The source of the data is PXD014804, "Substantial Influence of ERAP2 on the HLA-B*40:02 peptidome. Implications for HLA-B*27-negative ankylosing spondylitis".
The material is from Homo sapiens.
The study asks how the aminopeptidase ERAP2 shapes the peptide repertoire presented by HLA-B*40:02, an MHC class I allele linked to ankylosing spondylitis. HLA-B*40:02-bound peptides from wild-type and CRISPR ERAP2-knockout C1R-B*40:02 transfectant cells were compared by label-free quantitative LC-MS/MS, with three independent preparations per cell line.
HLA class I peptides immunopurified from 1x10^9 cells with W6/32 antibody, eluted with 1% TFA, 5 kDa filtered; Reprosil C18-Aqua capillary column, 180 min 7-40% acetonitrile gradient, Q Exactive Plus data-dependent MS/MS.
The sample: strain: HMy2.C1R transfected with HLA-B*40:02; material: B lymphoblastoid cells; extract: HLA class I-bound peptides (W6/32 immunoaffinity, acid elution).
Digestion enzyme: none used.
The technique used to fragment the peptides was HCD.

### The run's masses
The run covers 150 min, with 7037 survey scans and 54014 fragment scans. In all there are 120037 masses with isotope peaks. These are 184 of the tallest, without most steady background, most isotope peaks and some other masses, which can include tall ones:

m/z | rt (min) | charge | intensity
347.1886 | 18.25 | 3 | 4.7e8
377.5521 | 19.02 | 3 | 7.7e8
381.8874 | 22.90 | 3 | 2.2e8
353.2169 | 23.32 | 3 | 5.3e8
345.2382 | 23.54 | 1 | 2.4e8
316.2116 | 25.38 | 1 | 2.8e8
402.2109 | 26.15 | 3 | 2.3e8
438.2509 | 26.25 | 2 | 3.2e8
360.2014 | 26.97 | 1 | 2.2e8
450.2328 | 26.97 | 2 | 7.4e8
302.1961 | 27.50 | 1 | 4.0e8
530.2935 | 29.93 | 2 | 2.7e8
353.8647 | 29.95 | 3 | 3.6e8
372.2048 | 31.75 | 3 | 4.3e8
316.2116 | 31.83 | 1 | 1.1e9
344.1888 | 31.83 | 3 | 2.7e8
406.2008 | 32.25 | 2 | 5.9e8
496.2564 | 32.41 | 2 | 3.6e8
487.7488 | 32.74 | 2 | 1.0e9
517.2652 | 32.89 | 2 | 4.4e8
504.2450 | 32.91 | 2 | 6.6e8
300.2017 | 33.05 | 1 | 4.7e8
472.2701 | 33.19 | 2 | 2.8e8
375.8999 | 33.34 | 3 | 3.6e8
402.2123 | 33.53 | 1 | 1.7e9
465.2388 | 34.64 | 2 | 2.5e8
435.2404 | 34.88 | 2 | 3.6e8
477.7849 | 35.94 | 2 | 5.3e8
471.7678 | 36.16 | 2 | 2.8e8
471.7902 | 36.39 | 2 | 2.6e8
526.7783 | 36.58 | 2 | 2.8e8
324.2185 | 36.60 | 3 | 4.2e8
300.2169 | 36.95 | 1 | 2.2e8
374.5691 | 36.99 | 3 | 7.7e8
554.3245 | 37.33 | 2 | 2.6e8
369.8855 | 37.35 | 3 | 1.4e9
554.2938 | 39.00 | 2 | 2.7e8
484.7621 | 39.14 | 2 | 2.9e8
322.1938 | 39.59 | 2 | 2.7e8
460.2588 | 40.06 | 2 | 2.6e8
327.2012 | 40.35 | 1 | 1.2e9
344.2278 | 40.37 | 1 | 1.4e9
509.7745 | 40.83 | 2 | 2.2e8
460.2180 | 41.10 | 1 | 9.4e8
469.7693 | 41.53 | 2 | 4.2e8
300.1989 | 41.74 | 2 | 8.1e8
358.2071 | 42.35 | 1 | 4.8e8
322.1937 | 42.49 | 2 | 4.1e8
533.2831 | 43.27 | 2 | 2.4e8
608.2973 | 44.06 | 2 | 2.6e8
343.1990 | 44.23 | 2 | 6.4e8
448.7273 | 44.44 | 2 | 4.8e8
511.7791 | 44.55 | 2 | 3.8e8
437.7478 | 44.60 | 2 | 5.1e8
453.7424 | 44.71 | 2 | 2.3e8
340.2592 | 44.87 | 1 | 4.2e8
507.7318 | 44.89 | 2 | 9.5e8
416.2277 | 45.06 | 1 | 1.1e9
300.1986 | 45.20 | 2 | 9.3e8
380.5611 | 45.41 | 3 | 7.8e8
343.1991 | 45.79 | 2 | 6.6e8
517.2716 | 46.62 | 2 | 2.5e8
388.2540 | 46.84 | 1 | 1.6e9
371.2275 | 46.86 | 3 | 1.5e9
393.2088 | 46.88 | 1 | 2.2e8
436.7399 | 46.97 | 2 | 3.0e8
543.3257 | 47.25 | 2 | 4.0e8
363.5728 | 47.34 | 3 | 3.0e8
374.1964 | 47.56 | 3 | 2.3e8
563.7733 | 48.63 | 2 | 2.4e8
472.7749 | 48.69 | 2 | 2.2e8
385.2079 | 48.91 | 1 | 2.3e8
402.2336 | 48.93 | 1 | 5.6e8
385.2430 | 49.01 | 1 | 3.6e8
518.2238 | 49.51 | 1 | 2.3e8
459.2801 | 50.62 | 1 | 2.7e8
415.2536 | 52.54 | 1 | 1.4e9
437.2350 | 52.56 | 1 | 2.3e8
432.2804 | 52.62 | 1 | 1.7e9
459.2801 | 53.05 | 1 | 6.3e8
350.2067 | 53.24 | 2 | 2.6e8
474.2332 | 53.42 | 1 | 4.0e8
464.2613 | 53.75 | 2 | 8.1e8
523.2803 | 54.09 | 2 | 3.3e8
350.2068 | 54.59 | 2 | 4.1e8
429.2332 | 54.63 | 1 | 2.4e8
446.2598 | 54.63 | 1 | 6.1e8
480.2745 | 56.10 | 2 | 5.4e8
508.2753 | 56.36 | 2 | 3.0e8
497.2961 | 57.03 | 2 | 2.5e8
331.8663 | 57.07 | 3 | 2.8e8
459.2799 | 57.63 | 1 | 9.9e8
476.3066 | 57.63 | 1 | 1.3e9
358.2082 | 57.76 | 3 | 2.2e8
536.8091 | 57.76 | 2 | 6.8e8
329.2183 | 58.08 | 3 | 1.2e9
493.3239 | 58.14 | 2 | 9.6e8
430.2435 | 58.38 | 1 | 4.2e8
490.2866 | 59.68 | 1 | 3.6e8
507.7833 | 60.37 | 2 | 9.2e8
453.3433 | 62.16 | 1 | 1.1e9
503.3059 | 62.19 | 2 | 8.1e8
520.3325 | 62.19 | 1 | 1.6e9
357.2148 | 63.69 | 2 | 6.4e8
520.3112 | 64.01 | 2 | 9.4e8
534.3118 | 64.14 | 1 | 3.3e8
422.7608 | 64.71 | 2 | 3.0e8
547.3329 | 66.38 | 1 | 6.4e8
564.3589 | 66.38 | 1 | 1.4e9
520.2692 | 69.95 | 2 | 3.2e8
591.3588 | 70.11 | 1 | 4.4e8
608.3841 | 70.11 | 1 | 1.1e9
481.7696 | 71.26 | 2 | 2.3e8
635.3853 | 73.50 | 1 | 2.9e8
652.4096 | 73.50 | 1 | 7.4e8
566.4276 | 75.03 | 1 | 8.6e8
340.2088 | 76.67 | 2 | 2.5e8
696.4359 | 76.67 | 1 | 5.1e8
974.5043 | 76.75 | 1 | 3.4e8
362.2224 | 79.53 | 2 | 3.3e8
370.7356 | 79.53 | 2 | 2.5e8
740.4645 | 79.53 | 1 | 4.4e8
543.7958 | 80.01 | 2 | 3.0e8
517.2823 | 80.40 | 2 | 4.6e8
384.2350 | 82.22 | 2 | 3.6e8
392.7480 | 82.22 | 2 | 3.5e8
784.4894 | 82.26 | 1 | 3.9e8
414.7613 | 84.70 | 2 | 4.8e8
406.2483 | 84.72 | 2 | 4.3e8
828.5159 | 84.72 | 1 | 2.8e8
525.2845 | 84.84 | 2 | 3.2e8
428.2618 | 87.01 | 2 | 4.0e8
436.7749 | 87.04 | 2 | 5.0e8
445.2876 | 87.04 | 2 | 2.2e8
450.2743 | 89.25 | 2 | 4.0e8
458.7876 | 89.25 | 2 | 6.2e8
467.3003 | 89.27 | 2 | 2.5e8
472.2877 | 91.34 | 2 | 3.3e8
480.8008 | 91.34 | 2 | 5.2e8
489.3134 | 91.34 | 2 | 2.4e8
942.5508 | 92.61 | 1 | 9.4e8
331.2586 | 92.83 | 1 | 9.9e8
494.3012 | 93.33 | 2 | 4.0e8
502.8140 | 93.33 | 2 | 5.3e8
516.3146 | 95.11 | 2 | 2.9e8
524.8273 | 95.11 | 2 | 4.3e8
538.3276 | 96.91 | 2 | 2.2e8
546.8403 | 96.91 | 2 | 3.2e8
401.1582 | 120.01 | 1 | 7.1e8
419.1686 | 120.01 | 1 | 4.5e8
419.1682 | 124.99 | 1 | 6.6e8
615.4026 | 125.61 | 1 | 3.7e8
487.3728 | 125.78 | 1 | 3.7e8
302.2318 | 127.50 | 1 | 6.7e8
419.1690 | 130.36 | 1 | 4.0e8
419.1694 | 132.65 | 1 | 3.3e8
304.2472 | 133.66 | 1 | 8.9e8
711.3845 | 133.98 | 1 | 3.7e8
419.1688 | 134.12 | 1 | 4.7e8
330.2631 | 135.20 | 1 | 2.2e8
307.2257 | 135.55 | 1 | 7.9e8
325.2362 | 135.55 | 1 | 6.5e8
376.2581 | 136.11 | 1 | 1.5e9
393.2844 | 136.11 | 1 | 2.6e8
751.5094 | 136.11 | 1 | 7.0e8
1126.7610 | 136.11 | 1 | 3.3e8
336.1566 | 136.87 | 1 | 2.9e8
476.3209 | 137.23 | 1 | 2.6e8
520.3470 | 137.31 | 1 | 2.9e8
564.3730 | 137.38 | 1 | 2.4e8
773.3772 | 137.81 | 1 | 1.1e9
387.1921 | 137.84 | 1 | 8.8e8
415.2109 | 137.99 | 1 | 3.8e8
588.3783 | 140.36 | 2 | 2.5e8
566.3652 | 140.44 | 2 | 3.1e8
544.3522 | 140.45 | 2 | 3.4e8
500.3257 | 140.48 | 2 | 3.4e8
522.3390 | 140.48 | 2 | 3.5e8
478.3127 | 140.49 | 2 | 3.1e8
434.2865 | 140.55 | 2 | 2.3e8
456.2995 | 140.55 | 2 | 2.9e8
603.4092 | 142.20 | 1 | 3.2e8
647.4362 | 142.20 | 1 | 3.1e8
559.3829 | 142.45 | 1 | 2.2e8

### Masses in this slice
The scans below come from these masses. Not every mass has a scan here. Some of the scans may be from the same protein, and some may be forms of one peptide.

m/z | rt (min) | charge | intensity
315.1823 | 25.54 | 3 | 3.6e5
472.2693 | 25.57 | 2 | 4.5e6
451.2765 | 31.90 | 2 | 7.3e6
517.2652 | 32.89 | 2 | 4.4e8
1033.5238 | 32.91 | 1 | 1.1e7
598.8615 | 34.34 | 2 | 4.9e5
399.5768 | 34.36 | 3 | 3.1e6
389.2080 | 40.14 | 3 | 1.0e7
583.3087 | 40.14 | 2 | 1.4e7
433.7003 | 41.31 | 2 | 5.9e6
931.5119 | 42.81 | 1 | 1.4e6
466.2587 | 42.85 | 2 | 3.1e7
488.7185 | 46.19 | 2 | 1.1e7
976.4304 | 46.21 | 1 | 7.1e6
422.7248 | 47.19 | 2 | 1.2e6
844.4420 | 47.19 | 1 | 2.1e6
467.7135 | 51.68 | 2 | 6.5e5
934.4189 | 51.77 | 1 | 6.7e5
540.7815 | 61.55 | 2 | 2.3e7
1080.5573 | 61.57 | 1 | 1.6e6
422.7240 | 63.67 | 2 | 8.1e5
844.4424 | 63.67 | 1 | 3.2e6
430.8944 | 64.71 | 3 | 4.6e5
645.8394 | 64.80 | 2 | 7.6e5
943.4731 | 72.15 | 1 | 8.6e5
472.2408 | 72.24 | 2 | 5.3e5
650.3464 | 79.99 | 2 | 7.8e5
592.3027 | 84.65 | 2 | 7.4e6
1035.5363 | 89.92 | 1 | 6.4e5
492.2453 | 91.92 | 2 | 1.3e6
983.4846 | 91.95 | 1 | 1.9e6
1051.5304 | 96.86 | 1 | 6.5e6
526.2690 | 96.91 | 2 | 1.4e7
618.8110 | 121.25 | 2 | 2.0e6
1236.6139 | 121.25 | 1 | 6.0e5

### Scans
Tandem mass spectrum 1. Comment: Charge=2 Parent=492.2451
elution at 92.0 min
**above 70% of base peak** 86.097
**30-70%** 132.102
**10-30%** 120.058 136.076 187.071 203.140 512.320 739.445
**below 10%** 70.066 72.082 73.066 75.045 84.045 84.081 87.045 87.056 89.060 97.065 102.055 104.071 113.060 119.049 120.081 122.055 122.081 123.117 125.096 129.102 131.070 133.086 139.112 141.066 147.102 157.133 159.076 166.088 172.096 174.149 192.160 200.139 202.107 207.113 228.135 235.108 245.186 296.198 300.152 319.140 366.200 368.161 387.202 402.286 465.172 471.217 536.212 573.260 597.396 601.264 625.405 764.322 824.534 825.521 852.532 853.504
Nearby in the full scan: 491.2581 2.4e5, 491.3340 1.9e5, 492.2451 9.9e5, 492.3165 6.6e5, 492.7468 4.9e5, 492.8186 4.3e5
Marked peaks:
ion	m/z
imm(E-H2O)	84.045
imm(L/I)	86.097
imm(N)	87.056
imm(E)	102.055
imm(F)	120.081
y1+	132.102
imm(Y)	136.076
a2+	159.076
b2+	187.071
int. LN-CO	200.139
y2+	203.140
int. YA-CO	207.113
int. LN	228.135
int. YA	235.108
b3+	300.152
int. NGF	319.140
y3+	366.200
int. GFY	368.161
b5+	471.217
b6-NH3+	601.264
b7-NH3+	764.322
Proposed peptides:
  GELNGFYAL	0.99
Source protein: RecQ-mediated genome instability protein 1 (RMI1, Q9H9A7)

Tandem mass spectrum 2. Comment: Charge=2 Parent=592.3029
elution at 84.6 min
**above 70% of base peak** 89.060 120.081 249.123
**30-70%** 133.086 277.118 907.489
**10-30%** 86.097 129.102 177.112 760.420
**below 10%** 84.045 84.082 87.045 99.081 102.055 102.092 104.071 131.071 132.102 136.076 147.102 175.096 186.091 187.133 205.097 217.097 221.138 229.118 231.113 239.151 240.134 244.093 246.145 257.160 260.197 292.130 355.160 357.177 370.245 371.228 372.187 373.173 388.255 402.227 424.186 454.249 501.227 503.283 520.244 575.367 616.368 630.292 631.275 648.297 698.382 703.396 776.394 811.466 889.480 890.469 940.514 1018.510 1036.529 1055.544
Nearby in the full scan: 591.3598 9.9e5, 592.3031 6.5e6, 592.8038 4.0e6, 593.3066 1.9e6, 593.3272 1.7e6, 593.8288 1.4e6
Marked peaks:
ion	m/z
imm(E-H2O)	84.045
imm(K-NH3)	84.082
imm(L/I)	86.097
imm(E)	102.055
imm(F)	120.081
y1+	132.102
int. FG	205.097
int. LD	229.118
int. DQ	244.093
a2+	249.123
int. QK	257.160
y2+	260.197
b2+	277.118
int. FGS	292.130
int. LDQ	357.177
y3-H2O+	370.245
y3-NH3+	371.228
int. DQK	372.187
int. GSLD	373.173
y3+	388.255
b3+	424.186
y8++	454.249
y4+	503.283
y5+	616.368
y6+	703.396
y7+	760.420
y8-H2O+	889.480
y8-NH3+	890.469
y8+	907.489
y9+	1036.529
Proposed peptides:
  FEFGSLDQKL	0.99
Source protein: Pumilio homolog 2 (PUM2, Q8TB72)

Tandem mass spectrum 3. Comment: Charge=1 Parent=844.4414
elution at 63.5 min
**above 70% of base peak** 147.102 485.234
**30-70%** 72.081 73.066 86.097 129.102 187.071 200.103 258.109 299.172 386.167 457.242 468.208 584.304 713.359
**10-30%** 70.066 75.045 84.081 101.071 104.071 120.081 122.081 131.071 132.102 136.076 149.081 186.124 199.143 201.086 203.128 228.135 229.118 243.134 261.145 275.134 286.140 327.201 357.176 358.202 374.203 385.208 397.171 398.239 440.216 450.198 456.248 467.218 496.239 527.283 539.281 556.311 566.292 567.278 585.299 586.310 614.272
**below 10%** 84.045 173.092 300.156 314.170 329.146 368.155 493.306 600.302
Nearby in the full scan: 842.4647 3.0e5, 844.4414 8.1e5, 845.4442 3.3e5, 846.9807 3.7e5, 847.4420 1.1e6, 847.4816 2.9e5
Marked peaks:
ion	m/z
imm(V)	72.081
imm(E-H2O)	84.045
imm(L/I)	86.097
imm(Q)	101.071
y1+	132.102
b2+	187.071
y2-H2O+	243.134
b3+	258.109
y2+	261.145
int. AQV	299.172
int. QVV	327.201
int. EAQ	329.146
b4-H2O+	368.155
b4+	386.167
int. AQVV	398.239
int. QVVE	456.248
a5+	457.242
b5-NH3+	468.208
b5+	485.234
a6+	556.311
b6-H2O+	566.292
b6-NH3+	567.278
b6+	584.304
Proposed peptides:
  GEAQVVEL	0.99
Source protein: Ubiquitin-protein ligase E3C (UBE3C, Q15386)

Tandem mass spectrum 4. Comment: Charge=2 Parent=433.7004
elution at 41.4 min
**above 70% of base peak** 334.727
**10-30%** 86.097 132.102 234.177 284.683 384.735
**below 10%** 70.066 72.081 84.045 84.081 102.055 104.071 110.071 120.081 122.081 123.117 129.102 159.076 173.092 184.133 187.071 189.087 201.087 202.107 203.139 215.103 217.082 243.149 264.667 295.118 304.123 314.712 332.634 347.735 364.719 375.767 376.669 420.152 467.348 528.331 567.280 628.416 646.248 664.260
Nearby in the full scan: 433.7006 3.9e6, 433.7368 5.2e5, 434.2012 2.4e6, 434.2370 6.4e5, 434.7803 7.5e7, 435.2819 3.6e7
Marked peaks:
ion	m/z
imm(V)	72.081
imm(E-H2O)	84.045
imm(L/I)	86.097
imm(E)	102.055
y1+	132.102
a2+	189.087
y2+	203.139
b2+	217.082
b7-H2O+	646.248
b7+	664.260
Proposed peptides:
  SEVGSM[+15.9949]GAL	0.75
  TAATDM[+15.9949]GAL	0.15
Another sequence also explains some of the peaks.
Source protein: Protein transport protein Sec61 subunit alpha isoform 1 (SEC61A1, P61619), if the peptide is right

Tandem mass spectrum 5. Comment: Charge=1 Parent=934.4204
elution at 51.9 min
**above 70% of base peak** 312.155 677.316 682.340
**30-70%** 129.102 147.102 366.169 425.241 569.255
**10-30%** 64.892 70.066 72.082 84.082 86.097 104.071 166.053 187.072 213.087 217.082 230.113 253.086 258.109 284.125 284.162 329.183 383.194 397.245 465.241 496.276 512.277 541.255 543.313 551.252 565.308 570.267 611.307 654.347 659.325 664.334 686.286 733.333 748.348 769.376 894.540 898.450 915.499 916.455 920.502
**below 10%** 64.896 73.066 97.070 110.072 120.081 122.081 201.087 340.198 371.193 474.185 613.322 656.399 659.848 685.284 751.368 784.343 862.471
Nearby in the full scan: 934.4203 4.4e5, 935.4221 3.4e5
Marked peaks:
ion	m/z
imm(P)	70.066
imm(V)	72.082
imm(L/I)	86.097
y1+	166.053
b2+	187.072
int. EA	201.087
int. PD	213.087
a3+	230.113
y2+	253.086
b3+	258.109
int. APD	284.125
int. PDV	312.155
y3+	366.169
int. APDV	383.194
int. PDVL	425.241
y4+	465.241
b6-H2O+	551.252
b6+	569.255
y6-CH4SO+	613.322
a7+	654.347
b7-H2O+	664.334
y6+	677.316
b7+	682.340
y7+	748.348
b8-H2O+	751.368
b8+	769.376
Proposed peptides:
  GEAPDVLSM[+15.9949]	0.99
Source protein: Codanin-1 (CDAN1, Q8IWY9)

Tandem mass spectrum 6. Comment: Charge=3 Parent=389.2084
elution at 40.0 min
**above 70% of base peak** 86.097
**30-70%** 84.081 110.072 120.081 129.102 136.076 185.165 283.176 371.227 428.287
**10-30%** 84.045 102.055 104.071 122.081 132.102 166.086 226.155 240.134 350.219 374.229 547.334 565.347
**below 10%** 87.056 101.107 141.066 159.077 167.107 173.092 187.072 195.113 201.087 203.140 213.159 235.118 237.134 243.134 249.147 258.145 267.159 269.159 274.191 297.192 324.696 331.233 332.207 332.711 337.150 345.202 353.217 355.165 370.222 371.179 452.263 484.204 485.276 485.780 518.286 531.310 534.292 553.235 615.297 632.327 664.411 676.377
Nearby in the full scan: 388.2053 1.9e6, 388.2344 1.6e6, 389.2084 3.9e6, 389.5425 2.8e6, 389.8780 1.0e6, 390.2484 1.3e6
Marked peaks:
ion	m/z
imm(E-H2O)	84.045
imm(K-NH3)	84.081
imm(L/I)	86.097
imm(N)	87.056
a1+	101.107
imm(E)	102.055
y1+	132.102
imm(Y)	136.076
b2-H2O+	240.134
y2-H2O+	243.134
b2+	258.145
b3-H2O+	353.217
b3+	371.227
y4+	518.286
b4+	534.292
y5-NH3+	615.297
y5+	632.327
Proposed peptides:
  KEIYNEKEL	0.99
Source protein: Eukaryotic translation initiation factor 3 subunit E (EIF3E, P60228)

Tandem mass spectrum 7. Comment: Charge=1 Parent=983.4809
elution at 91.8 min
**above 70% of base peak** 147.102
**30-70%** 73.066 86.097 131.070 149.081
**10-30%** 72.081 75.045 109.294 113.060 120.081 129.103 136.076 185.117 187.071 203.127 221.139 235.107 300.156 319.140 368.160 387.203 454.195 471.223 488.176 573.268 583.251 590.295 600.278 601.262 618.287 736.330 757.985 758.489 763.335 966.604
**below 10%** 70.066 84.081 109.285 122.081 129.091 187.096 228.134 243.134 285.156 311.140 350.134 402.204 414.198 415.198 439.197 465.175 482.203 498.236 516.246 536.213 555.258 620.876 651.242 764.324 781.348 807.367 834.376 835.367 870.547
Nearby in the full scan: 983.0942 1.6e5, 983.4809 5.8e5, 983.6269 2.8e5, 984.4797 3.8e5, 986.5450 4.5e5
Same neutral mass as scan 1, in a different charge state and at about the same time. Recurring here: that scan's b2+, b3+ and b5+.
Marked peaks:
ion	m/z
imm(L/I)	86.097
imm(F)	120.081
imm(Y)	136.076
b2+	187.071
int. LNG	285.156
b3+	300.156
int. NGF	319.140
int. GFY	368.160
b4+	414.198
int. GFYA	439.197
b5-NH3+	454.195
b5+	471.223
int. NGFY	482.203
a6+	590.295
b6-H2O+	600.278
b6-NH3+	601.262
b6+	618.287
b7-H2O+	763.335
b7-NH3+	764.324
b7+	781.348
b8-H2O+	834.376
b8-NH3+	835.367
Proposed peptides:
  GELNGFYAL	0.99
Source protein: RecQ-mediated genome instability protein 1 (RMI1, Q9H9A7)

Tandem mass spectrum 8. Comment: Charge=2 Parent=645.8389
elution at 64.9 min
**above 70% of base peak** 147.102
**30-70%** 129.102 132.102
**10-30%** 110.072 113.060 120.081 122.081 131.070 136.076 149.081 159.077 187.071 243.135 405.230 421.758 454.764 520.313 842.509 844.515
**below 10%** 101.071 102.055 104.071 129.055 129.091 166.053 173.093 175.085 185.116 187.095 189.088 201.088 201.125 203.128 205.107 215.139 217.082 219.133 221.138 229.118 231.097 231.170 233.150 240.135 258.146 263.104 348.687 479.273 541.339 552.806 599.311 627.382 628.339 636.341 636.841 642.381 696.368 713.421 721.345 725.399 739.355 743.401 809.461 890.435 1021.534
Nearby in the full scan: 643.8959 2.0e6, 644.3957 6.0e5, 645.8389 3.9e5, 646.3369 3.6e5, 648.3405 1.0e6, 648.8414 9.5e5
Marked peaks:
ion	m/z
imm(E)	102.055
imm(F)	120.081
y1+	132.102
a2+	159.077
b2+	187.071
y7++	421.758
y8++	479.273
y9++	552.806
y7+	842.509
Proposed peptides:
  GEFDPSKERLL	0.90
Source protein: Coiled-coil domain-containing protein 106 (CCDC106, Q9BWC9)

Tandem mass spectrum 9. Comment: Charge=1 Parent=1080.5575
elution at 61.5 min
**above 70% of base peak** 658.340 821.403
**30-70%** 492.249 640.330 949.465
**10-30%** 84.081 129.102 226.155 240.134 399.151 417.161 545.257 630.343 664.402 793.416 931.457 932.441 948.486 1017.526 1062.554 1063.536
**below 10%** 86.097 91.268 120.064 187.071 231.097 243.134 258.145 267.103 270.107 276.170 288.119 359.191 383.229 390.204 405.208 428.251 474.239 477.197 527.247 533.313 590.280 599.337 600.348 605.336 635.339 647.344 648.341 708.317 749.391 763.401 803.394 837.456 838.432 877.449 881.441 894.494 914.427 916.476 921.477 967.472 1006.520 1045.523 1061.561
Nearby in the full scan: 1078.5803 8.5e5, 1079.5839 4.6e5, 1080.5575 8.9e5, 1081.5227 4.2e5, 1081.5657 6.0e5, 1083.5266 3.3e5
Marked peaks:
ion	m/z
imm(K-NH3)	84.081
imm(L/I)	86.097
b2+	187.071
int. ET	231.097
int. EK-H2O	240.134
int. EK	258.145
b3+	288.119
int. TEK	359.191
b4-H2O+	399.151
b4+	417.161
b5-H2O+	527.247
b5+	545.257
a6+	630.343
b6-H2O+	640.330
b6+	658.340
y5+	664.402
b7-H2O+	803.394
b7+	821.403
y7+	894.494
b8-H2O+	931.457
b8-NH3+	932.441
b8+	949.465
prec-H2O+	1062.554
prec-NH3+	1063.536
Proposed peptides:
  GETEKLYQL	0.99
Source protein: Regulator of microtubule dynamics protein 1 (RMDN1, Q96DB5)

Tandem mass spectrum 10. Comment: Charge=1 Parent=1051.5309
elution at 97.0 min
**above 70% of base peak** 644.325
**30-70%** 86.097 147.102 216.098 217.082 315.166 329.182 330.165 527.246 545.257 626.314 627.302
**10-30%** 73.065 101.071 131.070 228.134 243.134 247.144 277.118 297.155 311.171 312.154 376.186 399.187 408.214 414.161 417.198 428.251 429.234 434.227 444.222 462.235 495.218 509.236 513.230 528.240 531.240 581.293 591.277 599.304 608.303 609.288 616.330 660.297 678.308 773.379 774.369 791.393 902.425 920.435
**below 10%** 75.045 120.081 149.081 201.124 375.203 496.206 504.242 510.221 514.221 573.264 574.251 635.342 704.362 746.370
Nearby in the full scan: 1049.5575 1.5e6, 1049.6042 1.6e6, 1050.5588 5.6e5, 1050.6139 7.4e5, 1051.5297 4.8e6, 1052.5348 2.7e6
Marked peaks:
ion	m/z
imm(L/I)	86.097
imm(Q)	101.071
imm(F)	120.081
int. IS	201.124
int. SQ	216.098
b2+	217.082
int. QV	228.134
y2-H2O+	243.134
int. VF	247.144
int. FE	277.118
int. SQV-H2O	297.155
int. ISQ-H2O	311.171
int. SQV	315.166
int. ISQ	329.182
b3+	330.165
int. QVF	375.203
int. VFE	376.186
b4-H2O+	399.187
y3+	408.214
b4+	417.198
int. ISQV	428.251
int. SQVF	462.235
int. QVFE	504.242
b5-H2O+	527.246
b5+	545.257
a6+	616.330
b6-H2O+	626.314
b6-NH3+	627.302
y5+	635.342
b6+	644.325
y6-H2O+	704.362
b7-H2O+	773.379
b7-NH3+	774.369
b7+	791.393
b8-H2O+	902.425
b8+	920.435
Proposed peptides:
  SEISQVFEI	0.99
Source protein: Double-stranded RNA-binding protein Staufen homolog 1 (STAU1, O95793)

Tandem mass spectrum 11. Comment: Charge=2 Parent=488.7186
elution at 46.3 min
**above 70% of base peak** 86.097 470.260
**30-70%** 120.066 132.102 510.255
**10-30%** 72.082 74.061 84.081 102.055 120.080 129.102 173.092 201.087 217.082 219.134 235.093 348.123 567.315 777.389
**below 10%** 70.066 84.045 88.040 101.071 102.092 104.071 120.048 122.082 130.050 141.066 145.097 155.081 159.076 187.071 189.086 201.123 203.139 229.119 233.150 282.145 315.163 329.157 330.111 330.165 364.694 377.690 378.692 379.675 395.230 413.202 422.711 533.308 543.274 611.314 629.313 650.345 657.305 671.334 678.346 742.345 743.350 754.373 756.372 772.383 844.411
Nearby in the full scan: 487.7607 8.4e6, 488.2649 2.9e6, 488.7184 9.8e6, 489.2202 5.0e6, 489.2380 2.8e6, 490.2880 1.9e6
Marked peaks:
ion	m/z
imm(P)	70.066
imm(T)	74.061
imm(E-H2O)	84.045
imm(L/I)	86.097
imm(D)	88.040
y1-H2O+	102.055
y1+	120.066
a2+	173.092
b2+	201.087
y2-H2O+	217.082
y2+	235.093
int. PPS	282.145
b3-H2O+	330.111
y3-H2O+	330.165
b3+	348.123
int. PPSL	395.230
int. PSLD	413.202
int. PPSLD	510.255
y6+	629.313
b7-CH4SO+	678.346
b7+	742.345
Proposed peptides:
  AEM[+15.9949]PPSLDT	0.99
Source protein: Phosphoinositide 3-kinase regulatory subunit 6 (PIK3R6, Q5UE93)

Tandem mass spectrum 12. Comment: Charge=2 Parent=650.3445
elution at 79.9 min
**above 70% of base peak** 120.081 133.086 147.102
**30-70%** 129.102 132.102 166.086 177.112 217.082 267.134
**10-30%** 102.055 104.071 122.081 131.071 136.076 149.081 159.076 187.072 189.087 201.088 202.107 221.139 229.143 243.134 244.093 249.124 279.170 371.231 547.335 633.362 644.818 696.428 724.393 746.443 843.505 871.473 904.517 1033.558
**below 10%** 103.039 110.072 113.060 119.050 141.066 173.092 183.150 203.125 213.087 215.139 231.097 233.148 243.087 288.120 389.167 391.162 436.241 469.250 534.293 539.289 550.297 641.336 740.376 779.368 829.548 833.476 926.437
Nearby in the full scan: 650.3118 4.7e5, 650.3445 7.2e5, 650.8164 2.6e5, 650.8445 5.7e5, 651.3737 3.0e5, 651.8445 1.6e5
Marked peaks:
ion	m/z
imm(E)	102.055
imm(F)	120.081
imm(Y)	136.076
y1+	166.086
y2-H2O+	249.124
y2+	267.134
int. SAE	288.120
b3+	371.231
int. SAET	389.167
b4+	534.293
b5+	633.362
prec-H2O++	641.336
b6+	746.443
b7+	833.476
b8+	904.517
b9+	1033.558
Proposed peptides:
  KEIYVISAETF	0.99
Source protein: ATP synthase peripheral stalk subunit b, mitochondrial (ATP5PB, P24539)

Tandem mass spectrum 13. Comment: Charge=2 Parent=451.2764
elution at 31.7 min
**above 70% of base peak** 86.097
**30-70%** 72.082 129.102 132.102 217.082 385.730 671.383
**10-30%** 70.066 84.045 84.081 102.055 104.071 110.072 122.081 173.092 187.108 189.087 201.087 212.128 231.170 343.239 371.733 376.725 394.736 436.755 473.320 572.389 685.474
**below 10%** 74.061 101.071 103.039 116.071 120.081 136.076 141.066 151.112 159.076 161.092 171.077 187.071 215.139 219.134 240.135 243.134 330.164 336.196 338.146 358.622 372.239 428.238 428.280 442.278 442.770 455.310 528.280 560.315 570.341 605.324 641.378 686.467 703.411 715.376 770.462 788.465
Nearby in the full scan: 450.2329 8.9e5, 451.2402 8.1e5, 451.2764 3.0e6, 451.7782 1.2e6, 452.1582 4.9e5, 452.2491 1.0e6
Marked peaks:
ion	m/z
imm(V)	72.082
imm(E-H2O)	84.045
imm(K-NH3)	84.081
imm(L/I)	86.097
imm(E)	102.055
y1+	132.102
a2+	189.087
int. EI-CO	215.139
b2+	217.082
y2+	231.170
int. EI	243.134
b3+	330.164
b6++	336.196
y6++	343.239
b7-H2O++	376.725
b7++	385.730
int. IRGK	455.310
y5+	572.389
b6+	671.383
y6+	685.474
Proposed peptides:
  SEIRGKVL	0.80
  SEIVGKRI	0.05
Another sequence also explains some of the peaks.
Source protein: Pumilio homolog 2 (PUM2, Q8TB72), if the peptide is right

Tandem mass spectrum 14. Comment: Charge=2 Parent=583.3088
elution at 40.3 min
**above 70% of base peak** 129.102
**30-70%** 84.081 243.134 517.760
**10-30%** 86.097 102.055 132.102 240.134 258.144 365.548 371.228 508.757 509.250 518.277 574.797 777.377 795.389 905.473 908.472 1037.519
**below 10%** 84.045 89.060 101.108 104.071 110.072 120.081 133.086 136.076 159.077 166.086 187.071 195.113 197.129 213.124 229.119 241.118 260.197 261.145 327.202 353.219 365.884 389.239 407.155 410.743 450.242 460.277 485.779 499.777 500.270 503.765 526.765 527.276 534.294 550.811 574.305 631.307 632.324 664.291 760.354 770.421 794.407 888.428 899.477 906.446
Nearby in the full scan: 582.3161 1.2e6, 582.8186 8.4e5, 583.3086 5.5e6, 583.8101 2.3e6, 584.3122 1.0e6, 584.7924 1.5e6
Same neutral mass as scan 6, at another charge and at about the same time. The peaks in common include scan 6's b2+, b3+, b4+, y1+, y4+ and y5+.
Marked peaks:
ion	m/z
imm(E-H2O)	84.045
imm(K-NH3)	84.081
imm(L/I)	86.097
a1+	101.108
imm(E)	102.055
y1+	132.102
imm(Y)	136.076
b2-H2O+	240.134
b2-NH3+	241.118
y2-H2O+	243.134
b2+	258.144
y2+	261.145
b3-H2O+	353.219
b3+	371.228
y3+	389.239
int. YNE	407.155
y4-H2O+	500.270
b8-H2O++	508.757
b8-NH3++	509.250
b8++	517.760
y4+	518.277
b4+	534.294
prec-H2O++	574.305
prec-NH3++	574.797
b5-NH3+	631.307
y5+	632.324
b6-NH3+	760.354
b6+	777.377
y6+	795.389
b7+	905.473
y7+	908.472
y8+	1037.519
Proposed peptides:
  KEIYNEKEL	0.99
Source protein: Eukaryotic translation initiation factor 3 subunit E (EIF3E, P60228)

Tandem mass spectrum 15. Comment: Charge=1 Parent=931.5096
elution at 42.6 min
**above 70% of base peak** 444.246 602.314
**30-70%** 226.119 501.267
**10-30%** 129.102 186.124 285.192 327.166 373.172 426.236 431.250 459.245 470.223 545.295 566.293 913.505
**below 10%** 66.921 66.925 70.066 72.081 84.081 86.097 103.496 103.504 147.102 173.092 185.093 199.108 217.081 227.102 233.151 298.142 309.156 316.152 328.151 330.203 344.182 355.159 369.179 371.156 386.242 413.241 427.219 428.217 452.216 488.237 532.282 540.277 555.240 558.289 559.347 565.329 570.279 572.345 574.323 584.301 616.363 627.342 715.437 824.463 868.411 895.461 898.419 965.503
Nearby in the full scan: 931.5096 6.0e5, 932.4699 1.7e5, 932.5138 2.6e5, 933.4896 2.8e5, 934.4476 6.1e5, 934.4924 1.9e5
Marked peaks:
ion	m/z
imm(P)	70.066
imm(V)	72.081
imm(K-NH3)	84.081
imm(L/I)	86.097
b2+	217.081
y2+	233.151
int. VGK	285.192
b3+	316.152
y3+	330.203
b4-H2O+	355.159
b4+	373.172
int. VGKT	386.242
y4-H2O+	413.241
y4+	431.250
b5+	501.267
y5+	559.347
a6+	574.323
b6-H2O+	584.301
b6+	602.314
y6+	616.363
y7+	715.437
prec-H2O+	913.505
Proposed peptides:
  SEVGKTPTL	0.99
Source protein: Cysteine/serine-rich nuclear protein 2 (CSRNP2, Q9H175)

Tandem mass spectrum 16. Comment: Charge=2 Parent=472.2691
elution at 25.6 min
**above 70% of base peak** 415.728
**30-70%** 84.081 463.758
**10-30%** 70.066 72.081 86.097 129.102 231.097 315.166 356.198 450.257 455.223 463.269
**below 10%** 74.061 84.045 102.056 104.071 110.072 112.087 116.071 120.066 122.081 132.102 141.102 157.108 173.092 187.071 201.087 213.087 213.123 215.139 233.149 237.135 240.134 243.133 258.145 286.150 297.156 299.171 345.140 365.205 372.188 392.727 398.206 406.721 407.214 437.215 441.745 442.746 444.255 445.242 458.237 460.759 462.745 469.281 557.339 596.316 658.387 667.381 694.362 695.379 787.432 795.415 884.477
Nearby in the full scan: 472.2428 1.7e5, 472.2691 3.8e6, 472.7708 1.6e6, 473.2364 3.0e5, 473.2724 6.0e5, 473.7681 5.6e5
Marked peaks:
ion	m/z
imm(P)	70.066
imm(T)	74.061
imm(E-H2O)	84.045
imm(L/I)	86.097
imm(E)	102.056
imm(R-NH3)	112.087
y1+	132.102
y2-H2O+	215.139
y2+	233.149
b2+	286.150
b6++	356.198
b7-NH3++	398.206
b7++	406.721
b4+	458.237
prec-H2O++	463.269
prec-NH3++	463.758
y4-NH3+	469.281
y5+	557.339
y6+	658.387
b6-NH3+	694.362
y7+	787.432
b7-NH3+	795.415
Proposed peptides:
  RETAPRTI	0.99
Source protein: Ataxin-10 (ATXN10, Q9UBB4)

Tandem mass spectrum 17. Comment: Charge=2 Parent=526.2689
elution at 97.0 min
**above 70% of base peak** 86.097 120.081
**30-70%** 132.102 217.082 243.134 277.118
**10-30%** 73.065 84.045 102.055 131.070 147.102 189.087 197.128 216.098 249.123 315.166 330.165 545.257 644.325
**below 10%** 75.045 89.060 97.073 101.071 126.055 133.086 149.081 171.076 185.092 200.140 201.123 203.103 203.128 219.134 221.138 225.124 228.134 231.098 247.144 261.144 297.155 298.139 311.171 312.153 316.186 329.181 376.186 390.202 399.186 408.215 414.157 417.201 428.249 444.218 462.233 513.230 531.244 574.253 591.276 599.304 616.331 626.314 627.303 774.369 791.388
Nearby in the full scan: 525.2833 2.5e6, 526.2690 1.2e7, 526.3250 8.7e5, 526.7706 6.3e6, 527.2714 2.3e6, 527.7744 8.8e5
Same neutral mass as scan 10, in a different charge state and at about the same time. Recurring here: that scan's b2+, b3+, b4+, b5+, b6+, b7+ and y3+.
Marked peaks:
ion	m/z
imm(E-H2O)	84.045
imm(L/I)	86.097
imm(Q)	101.071
imm(E)	102.055
imm(F)	120.081
y1+	132.102
a2+	189.087
int. QV-CO	200.140
int. IS	201.123
int. SQ	216.098
b2+	217.082
int. QV	228.134
y2-H2O+	243.134
int. VF	247.144
int. FE-CO	249.123
y2+	261.144
int. FE	277.118
int. SQV-H2O	297.155
int. ISQ-H2O	311.171
b3-H2O+	312.153
int. SQV	315.166
int. ISQ	329.181
b3+	330.165
int. VFE	376.186
y3-H2O+	390.202
b4-H2O+	399.186
y3+	408.215
b4+	417.201
int. ISQV	428.249
int. SQVF	462.233
b5+	545.257
a6+	616.331
b6-H2O+	626.314
b6-NH3+	627.303
b6+	644.325
b7-NH3+	774.369
b7+	791.388
Proposed peptides:
  SEISQVFEI	0.99
Source protein: Double-stranded RNA-binding protein Staufen homolog 1 (STAU1, O95793)

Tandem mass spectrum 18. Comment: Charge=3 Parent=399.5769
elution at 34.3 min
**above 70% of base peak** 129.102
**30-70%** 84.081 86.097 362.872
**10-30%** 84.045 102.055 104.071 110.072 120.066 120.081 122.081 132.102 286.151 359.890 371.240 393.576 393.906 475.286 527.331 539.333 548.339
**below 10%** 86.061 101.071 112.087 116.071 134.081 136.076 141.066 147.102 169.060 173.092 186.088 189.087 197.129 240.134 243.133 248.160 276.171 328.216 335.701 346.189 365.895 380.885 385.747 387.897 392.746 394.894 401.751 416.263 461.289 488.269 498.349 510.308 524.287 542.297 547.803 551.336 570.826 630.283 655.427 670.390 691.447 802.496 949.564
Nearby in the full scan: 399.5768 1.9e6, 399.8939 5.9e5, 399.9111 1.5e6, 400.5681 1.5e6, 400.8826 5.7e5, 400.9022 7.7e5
Marked peaks:
ion	m/z
imm(E-H2O)	84.045
imm(K-NH3)	84.081
imm(L/I)	86.097
y1-H2O+	102.055
imm(R-NH3)	112.087
y2-NH3++	116.071
y1+	120.066
imm(F)	120.081
int. EL	243.133
y2+	248.160
int. KF	276.171
b2+	286.151
b5++	328.216
y5++	335.701
a3+	371.240
b6-H2O++	392.746
prec-H2O+++	393.576
prec-NH3+++	393.906
b6++	401.751
b7++	475.286
b4-NH3+	510.308
y4-H2O+	524.287
b4+	527.331
b8++	539.333
y4+	542.297
int. KKFF	551.336
b5+	655.427
y5+	670.390
b6+	802.496
b7+	949.564
Proposed peptides:
  RELKKFFKT	0.99
Source protein: Solute carrier family 25 member 43 (SLC25A43, Q8WUT9)

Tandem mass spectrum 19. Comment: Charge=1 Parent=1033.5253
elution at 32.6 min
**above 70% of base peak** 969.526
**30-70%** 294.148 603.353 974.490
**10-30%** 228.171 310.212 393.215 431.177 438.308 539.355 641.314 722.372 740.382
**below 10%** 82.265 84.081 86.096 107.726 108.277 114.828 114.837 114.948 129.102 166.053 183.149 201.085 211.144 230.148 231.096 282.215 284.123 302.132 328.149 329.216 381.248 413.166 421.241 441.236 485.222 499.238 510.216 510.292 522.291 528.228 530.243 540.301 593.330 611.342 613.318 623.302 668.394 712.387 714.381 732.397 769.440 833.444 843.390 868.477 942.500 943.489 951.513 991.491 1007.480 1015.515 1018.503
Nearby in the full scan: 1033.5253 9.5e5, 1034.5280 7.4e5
Marked peaks:
ion	m/z
imm(K-NH3)	84.081
imm(L/I)	86.096
y1+	166.053
int. PI-CO	183.149
b2+	201.085
int. PI	211.144
int. VK	228.171
y2-CH4SO+	230.148
int. ET	231.096
y2+	294.148
b3+	302.132
int. PIV	310.212
int. TEP	328.149
y3-CH4SO+	329.216
y3+	393.215
b4-H2O+	413.166
b4+	431.177
int. PIVK	438.308
int. TEPI	441.236
b5-H2O+	510.216
b5+	528.228
y5-CH4SO+	539.355
y5+	603.353
a6+	613.318
b6-H2O+	623.302
b6+	641.314
y6-CH4SO+	668.394
a7+	712.387
y6-H2O+	714.381
b7-H2O+	722.372
y6+	732.397
b7+	740.382
y7-CH4SO+	769.440
y7+	833.444
b8+	868.477
prec-CH4SO+	969.526
prec-H2O+	1015.515
Proposed peptides:
  AETEPIVKM[+15.9949]	0.99
Source protein: Eukaryotic translation initiation factor 3 subunit E (EIF3E, P60228)

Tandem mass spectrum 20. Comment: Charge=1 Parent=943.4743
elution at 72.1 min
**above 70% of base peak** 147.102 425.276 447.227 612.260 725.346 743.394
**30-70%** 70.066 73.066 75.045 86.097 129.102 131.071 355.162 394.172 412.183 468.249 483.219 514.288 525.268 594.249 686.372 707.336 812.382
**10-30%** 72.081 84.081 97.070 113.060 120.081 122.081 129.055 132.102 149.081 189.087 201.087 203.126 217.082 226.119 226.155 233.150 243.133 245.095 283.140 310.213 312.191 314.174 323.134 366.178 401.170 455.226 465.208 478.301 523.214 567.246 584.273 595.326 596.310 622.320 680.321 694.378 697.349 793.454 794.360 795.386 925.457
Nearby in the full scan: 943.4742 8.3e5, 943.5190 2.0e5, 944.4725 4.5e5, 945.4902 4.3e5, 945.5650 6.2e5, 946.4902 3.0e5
Marked peaks:
ion	m/z
imm(P)	70.066
imm(L/I)	86.097
y1+	132.102
b2+	201.087
int. PGA	226.119
int. EL	243.133
int. GPGA	283.140
b4+	355.162
b5-H2O+	394.172
b5+	412.183
a6+	455.226
b6-H2O+	465.208
int. PGAEL	468.249
b6+	483.219
y5-H2O+	514.288
b7-H2O+	594.249
b7+	612.260
y7+	686.372
a8+	697.349
b8-H2O+	707.336
b8+	725.346
y8+	743.394
b9-H2O+	794.360
b9+	812.382
prec-H2O+	925.457
Proposed peptides:
  AEGPGAELSL	0.99
Source protein: Phosphoinositide 3-kinase regulatory subunit 6 (PIK3R6, Q5UE93)

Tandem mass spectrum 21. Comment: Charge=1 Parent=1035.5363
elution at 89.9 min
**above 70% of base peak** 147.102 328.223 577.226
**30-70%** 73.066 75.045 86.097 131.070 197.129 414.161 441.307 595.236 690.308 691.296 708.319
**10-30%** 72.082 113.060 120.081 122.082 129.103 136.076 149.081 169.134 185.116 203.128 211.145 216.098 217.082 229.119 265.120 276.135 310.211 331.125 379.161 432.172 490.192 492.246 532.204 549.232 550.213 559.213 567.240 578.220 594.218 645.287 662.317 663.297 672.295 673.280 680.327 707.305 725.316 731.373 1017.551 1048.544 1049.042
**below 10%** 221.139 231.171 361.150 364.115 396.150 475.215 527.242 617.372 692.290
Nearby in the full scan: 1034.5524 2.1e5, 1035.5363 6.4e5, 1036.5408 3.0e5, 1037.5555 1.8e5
Marked peaks:
ion	m/z
imm(V)	72.082
imm(L/I)	86.097
imm(Y)	136.076
int. PV-CO	169.134
int. PV	197.129
int. LP	211.145
int. NT	216.098
b2+	217.082
y2+	231.171
int. TY	265.120
y3-H2O+	310.211
y3+	328.223
b3+	331.125
int. NTY-H2O	361.150
int. NTY	379.161
b4-H2O+	414.161
b4+	432.172
y4+	441.307
int. NTYL	492.246
a5+	567.240
b5-H2O+	577.226
b5+	595.236
a6+	680.327
b6-H2O+	690.308
b6-NH3+	691.296
b6+	708.319
Proposed peptides:
  SENTYLPVL	0.99
Source protein: Ubiquitin-protein ligase E3C (UBE3C, Q15386)

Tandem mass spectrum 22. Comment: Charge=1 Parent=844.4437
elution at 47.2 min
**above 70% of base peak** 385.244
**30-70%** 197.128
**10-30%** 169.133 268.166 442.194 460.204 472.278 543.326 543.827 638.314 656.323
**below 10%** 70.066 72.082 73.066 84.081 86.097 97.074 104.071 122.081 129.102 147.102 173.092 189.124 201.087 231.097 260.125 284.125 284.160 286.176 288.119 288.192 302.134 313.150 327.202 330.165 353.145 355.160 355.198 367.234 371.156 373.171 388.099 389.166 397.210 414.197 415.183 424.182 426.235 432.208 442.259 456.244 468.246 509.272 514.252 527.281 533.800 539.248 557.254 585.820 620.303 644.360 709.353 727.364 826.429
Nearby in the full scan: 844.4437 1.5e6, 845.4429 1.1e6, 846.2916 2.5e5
Marked peaks:
ion	m/z
imm(P)	70.066
imm(V)	72.082
int. PV-CO	169.133
a2+	173.092
y2+	189.124
int. PV	197.128
b2+	201.087
int. ET	231.097
int. TAS	260.125
int. PVA	268.166
int. SPV	284.160
y3+	288.192
b3+	302.134
b4-H2O+	355.160
int. ASPV	355.198
y4-H2O+	367.234
b4+	373.171
y4+	385.244
int. ETAS	389.166
a5+	432.208
b5-H2O+	442.194
b5+	460.204
y5+	472.278
b6-H2O+	539.248
b6+	557.254
b7-H2O+	638.314
y7+	644.360
b7+	656.323
b8-H2O+	709.353
b8+	727.364
prec-H2O+	826.429
Proposed peptides:
  AETASPVAV	0.99
Source protein: Pericentriolar material 1 protein (PCM1, Q15154)

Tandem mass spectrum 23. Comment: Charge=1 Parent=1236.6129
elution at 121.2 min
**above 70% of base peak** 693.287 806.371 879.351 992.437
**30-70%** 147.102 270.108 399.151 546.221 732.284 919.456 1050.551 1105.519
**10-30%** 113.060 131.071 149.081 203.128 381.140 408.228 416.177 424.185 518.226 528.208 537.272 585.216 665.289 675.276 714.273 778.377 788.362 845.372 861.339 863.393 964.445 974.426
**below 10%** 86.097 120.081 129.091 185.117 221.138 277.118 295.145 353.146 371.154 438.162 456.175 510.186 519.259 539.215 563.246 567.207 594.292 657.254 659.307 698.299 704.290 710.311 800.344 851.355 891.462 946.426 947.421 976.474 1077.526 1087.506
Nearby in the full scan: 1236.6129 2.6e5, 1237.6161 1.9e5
Marked peaks:
ion	m/z
imm(L/I)	86.097
imm(F)	120.081
int. PGD	270.108
int. EPGD	399.151
int. FFI	408.228
int. EFF	424.185
b5-H2O+	438.162
b5+	456.175
int. EFFI	537.272
int. DEFF	539.215
int. PGDEF	546.221
b6-H2O+	567.207
b6+	585.216
int. PGDEFF	693.287
a7+	704.290
b7-H2O+	714.273
b7+	732.284
a8+	851.355
b8-H2O+	861.339
b8+	879.351
a9+	964.445
b9-H2O+	974.426
b9+	992.437
y9+	1050.551
a10+	1077.526
b10-H2O+	1087.506
b10+	1105.519
Proposed peptides:
  GEPGDEFFIIL	0.95
Source protein: cAMP-dependent protein kinase type I-alpha regulatory subunit (PRKAR1A, P10644)

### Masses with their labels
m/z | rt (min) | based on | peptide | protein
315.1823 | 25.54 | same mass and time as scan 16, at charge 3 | RETAPRTI | ATXN10
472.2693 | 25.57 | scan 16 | RETAPRTI | ATXN10
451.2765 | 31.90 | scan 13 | SEIRGKVL (uncertain) | PUM2, if the peptide is right
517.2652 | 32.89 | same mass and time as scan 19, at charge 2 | AETEPIVKM[+15.9949] | EIF3E
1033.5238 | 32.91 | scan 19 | AETEPIVKM[+15.9949] | EIF3E
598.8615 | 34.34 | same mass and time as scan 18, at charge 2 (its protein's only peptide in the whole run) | RELKKFFKT | SLC25A43 (rests on one peptide)
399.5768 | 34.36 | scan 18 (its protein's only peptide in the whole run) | RELKKFFKT | SLC25A43 (rests on one peptide)
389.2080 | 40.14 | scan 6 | KEIYNEKEL | EIF3E
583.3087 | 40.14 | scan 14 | KEIYNEKEL | EIF3E
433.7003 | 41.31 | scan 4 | SEVGSM[+15.9949]GAL (uncertain) | SEC61A1, if the peptide is right
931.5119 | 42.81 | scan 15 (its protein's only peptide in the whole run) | SEVGKTPTL | CSRNP2 (rests on one peptide)
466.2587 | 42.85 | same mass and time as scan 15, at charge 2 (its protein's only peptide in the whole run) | SEVGKTPTL | CSRNP2 (rests on one peptide)
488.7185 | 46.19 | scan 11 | AEM[+15.9949]PPSLDT | PIK3R6
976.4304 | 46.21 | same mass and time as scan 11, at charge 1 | AEM[+15.9949]PPSLDT | PIK3R6
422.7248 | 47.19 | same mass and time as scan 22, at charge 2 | AETASPVAV | PCM1
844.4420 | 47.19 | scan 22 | AETASPVAV | PCM1
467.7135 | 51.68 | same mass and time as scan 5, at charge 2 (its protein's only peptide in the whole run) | GEAPDVLSM[+15.9949] | CDAN1 (rests on one peptide)
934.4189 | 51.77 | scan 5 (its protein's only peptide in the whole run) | GEAPDVLSM[+15.9949] | CDAN1 (rests on one peptide)
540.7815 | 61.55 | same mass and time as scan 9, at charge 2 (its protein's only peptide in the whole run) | GETEKLYQL | RMDN1 (rests on one peptide)
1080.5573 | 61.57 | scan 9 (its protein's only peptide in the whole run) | GETEKLYQL | RMDN1 (rests on one peptide)
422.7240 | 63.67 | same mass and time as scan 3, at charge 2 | GEAQVVEL | UBE3C
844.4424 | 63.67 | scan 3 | GEAQVVEL | UBE3C
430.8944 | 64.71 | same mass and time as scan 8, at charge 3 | GEFDPSKERLL | CCDC106
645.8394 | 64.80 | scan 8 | GEFDPSKERLL | CCDC106
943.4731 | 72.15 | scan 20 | AEGPGAELSL | PIK3R6
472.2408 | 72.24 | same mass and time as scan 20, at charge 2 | AEGPGAELSL | PIK3R6
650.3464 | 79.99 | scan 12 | KEIYVISAETF | ATP5PB
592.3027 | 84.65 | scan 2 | FEFGSLDQKL | PUM2
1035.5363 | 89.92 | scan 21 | SENTYLPVL | UBE3C
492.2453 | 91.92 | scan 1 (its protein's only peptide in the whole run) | GELNGFYAL | RMI1 (rests on one peptide)
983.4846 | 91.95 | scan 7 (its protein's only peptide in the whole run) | GELNGFYAL | RMI1 (rests on one peptide)
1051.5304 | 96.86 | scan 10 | SEISQVFEI | STAU1
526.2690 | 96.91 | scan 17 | SEISQVFEI | STAU1
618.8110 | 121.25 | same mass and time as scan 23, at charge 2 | GEPGDEFFIIL | PRKAR1A
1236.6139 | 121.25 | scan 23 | GEPGDEFFIIL | PRKAR1A

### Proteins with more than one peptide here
- Scans 3 and 21: 2 peptides of Ubiquitin-protein ligase E3C (UBE3C, Q15386). These scans cover residues 177-185 and 895-902 of its 1083 residues.
- Scans 6, 14 and 19: 2 peptides of Eukaryotic translation initiation factor 3 subunit E (EIF3E, P60228). These scans cover residues 29-37 and 86-94 of its 445 residues.
- Scans 11 and 20: 2 peptides of Phosphoinositide 3-kinase regulatory subunit 6 (PIK3R6, Q5UE93). These scans cover residues 503-511 and 583-592 of its 754 residues.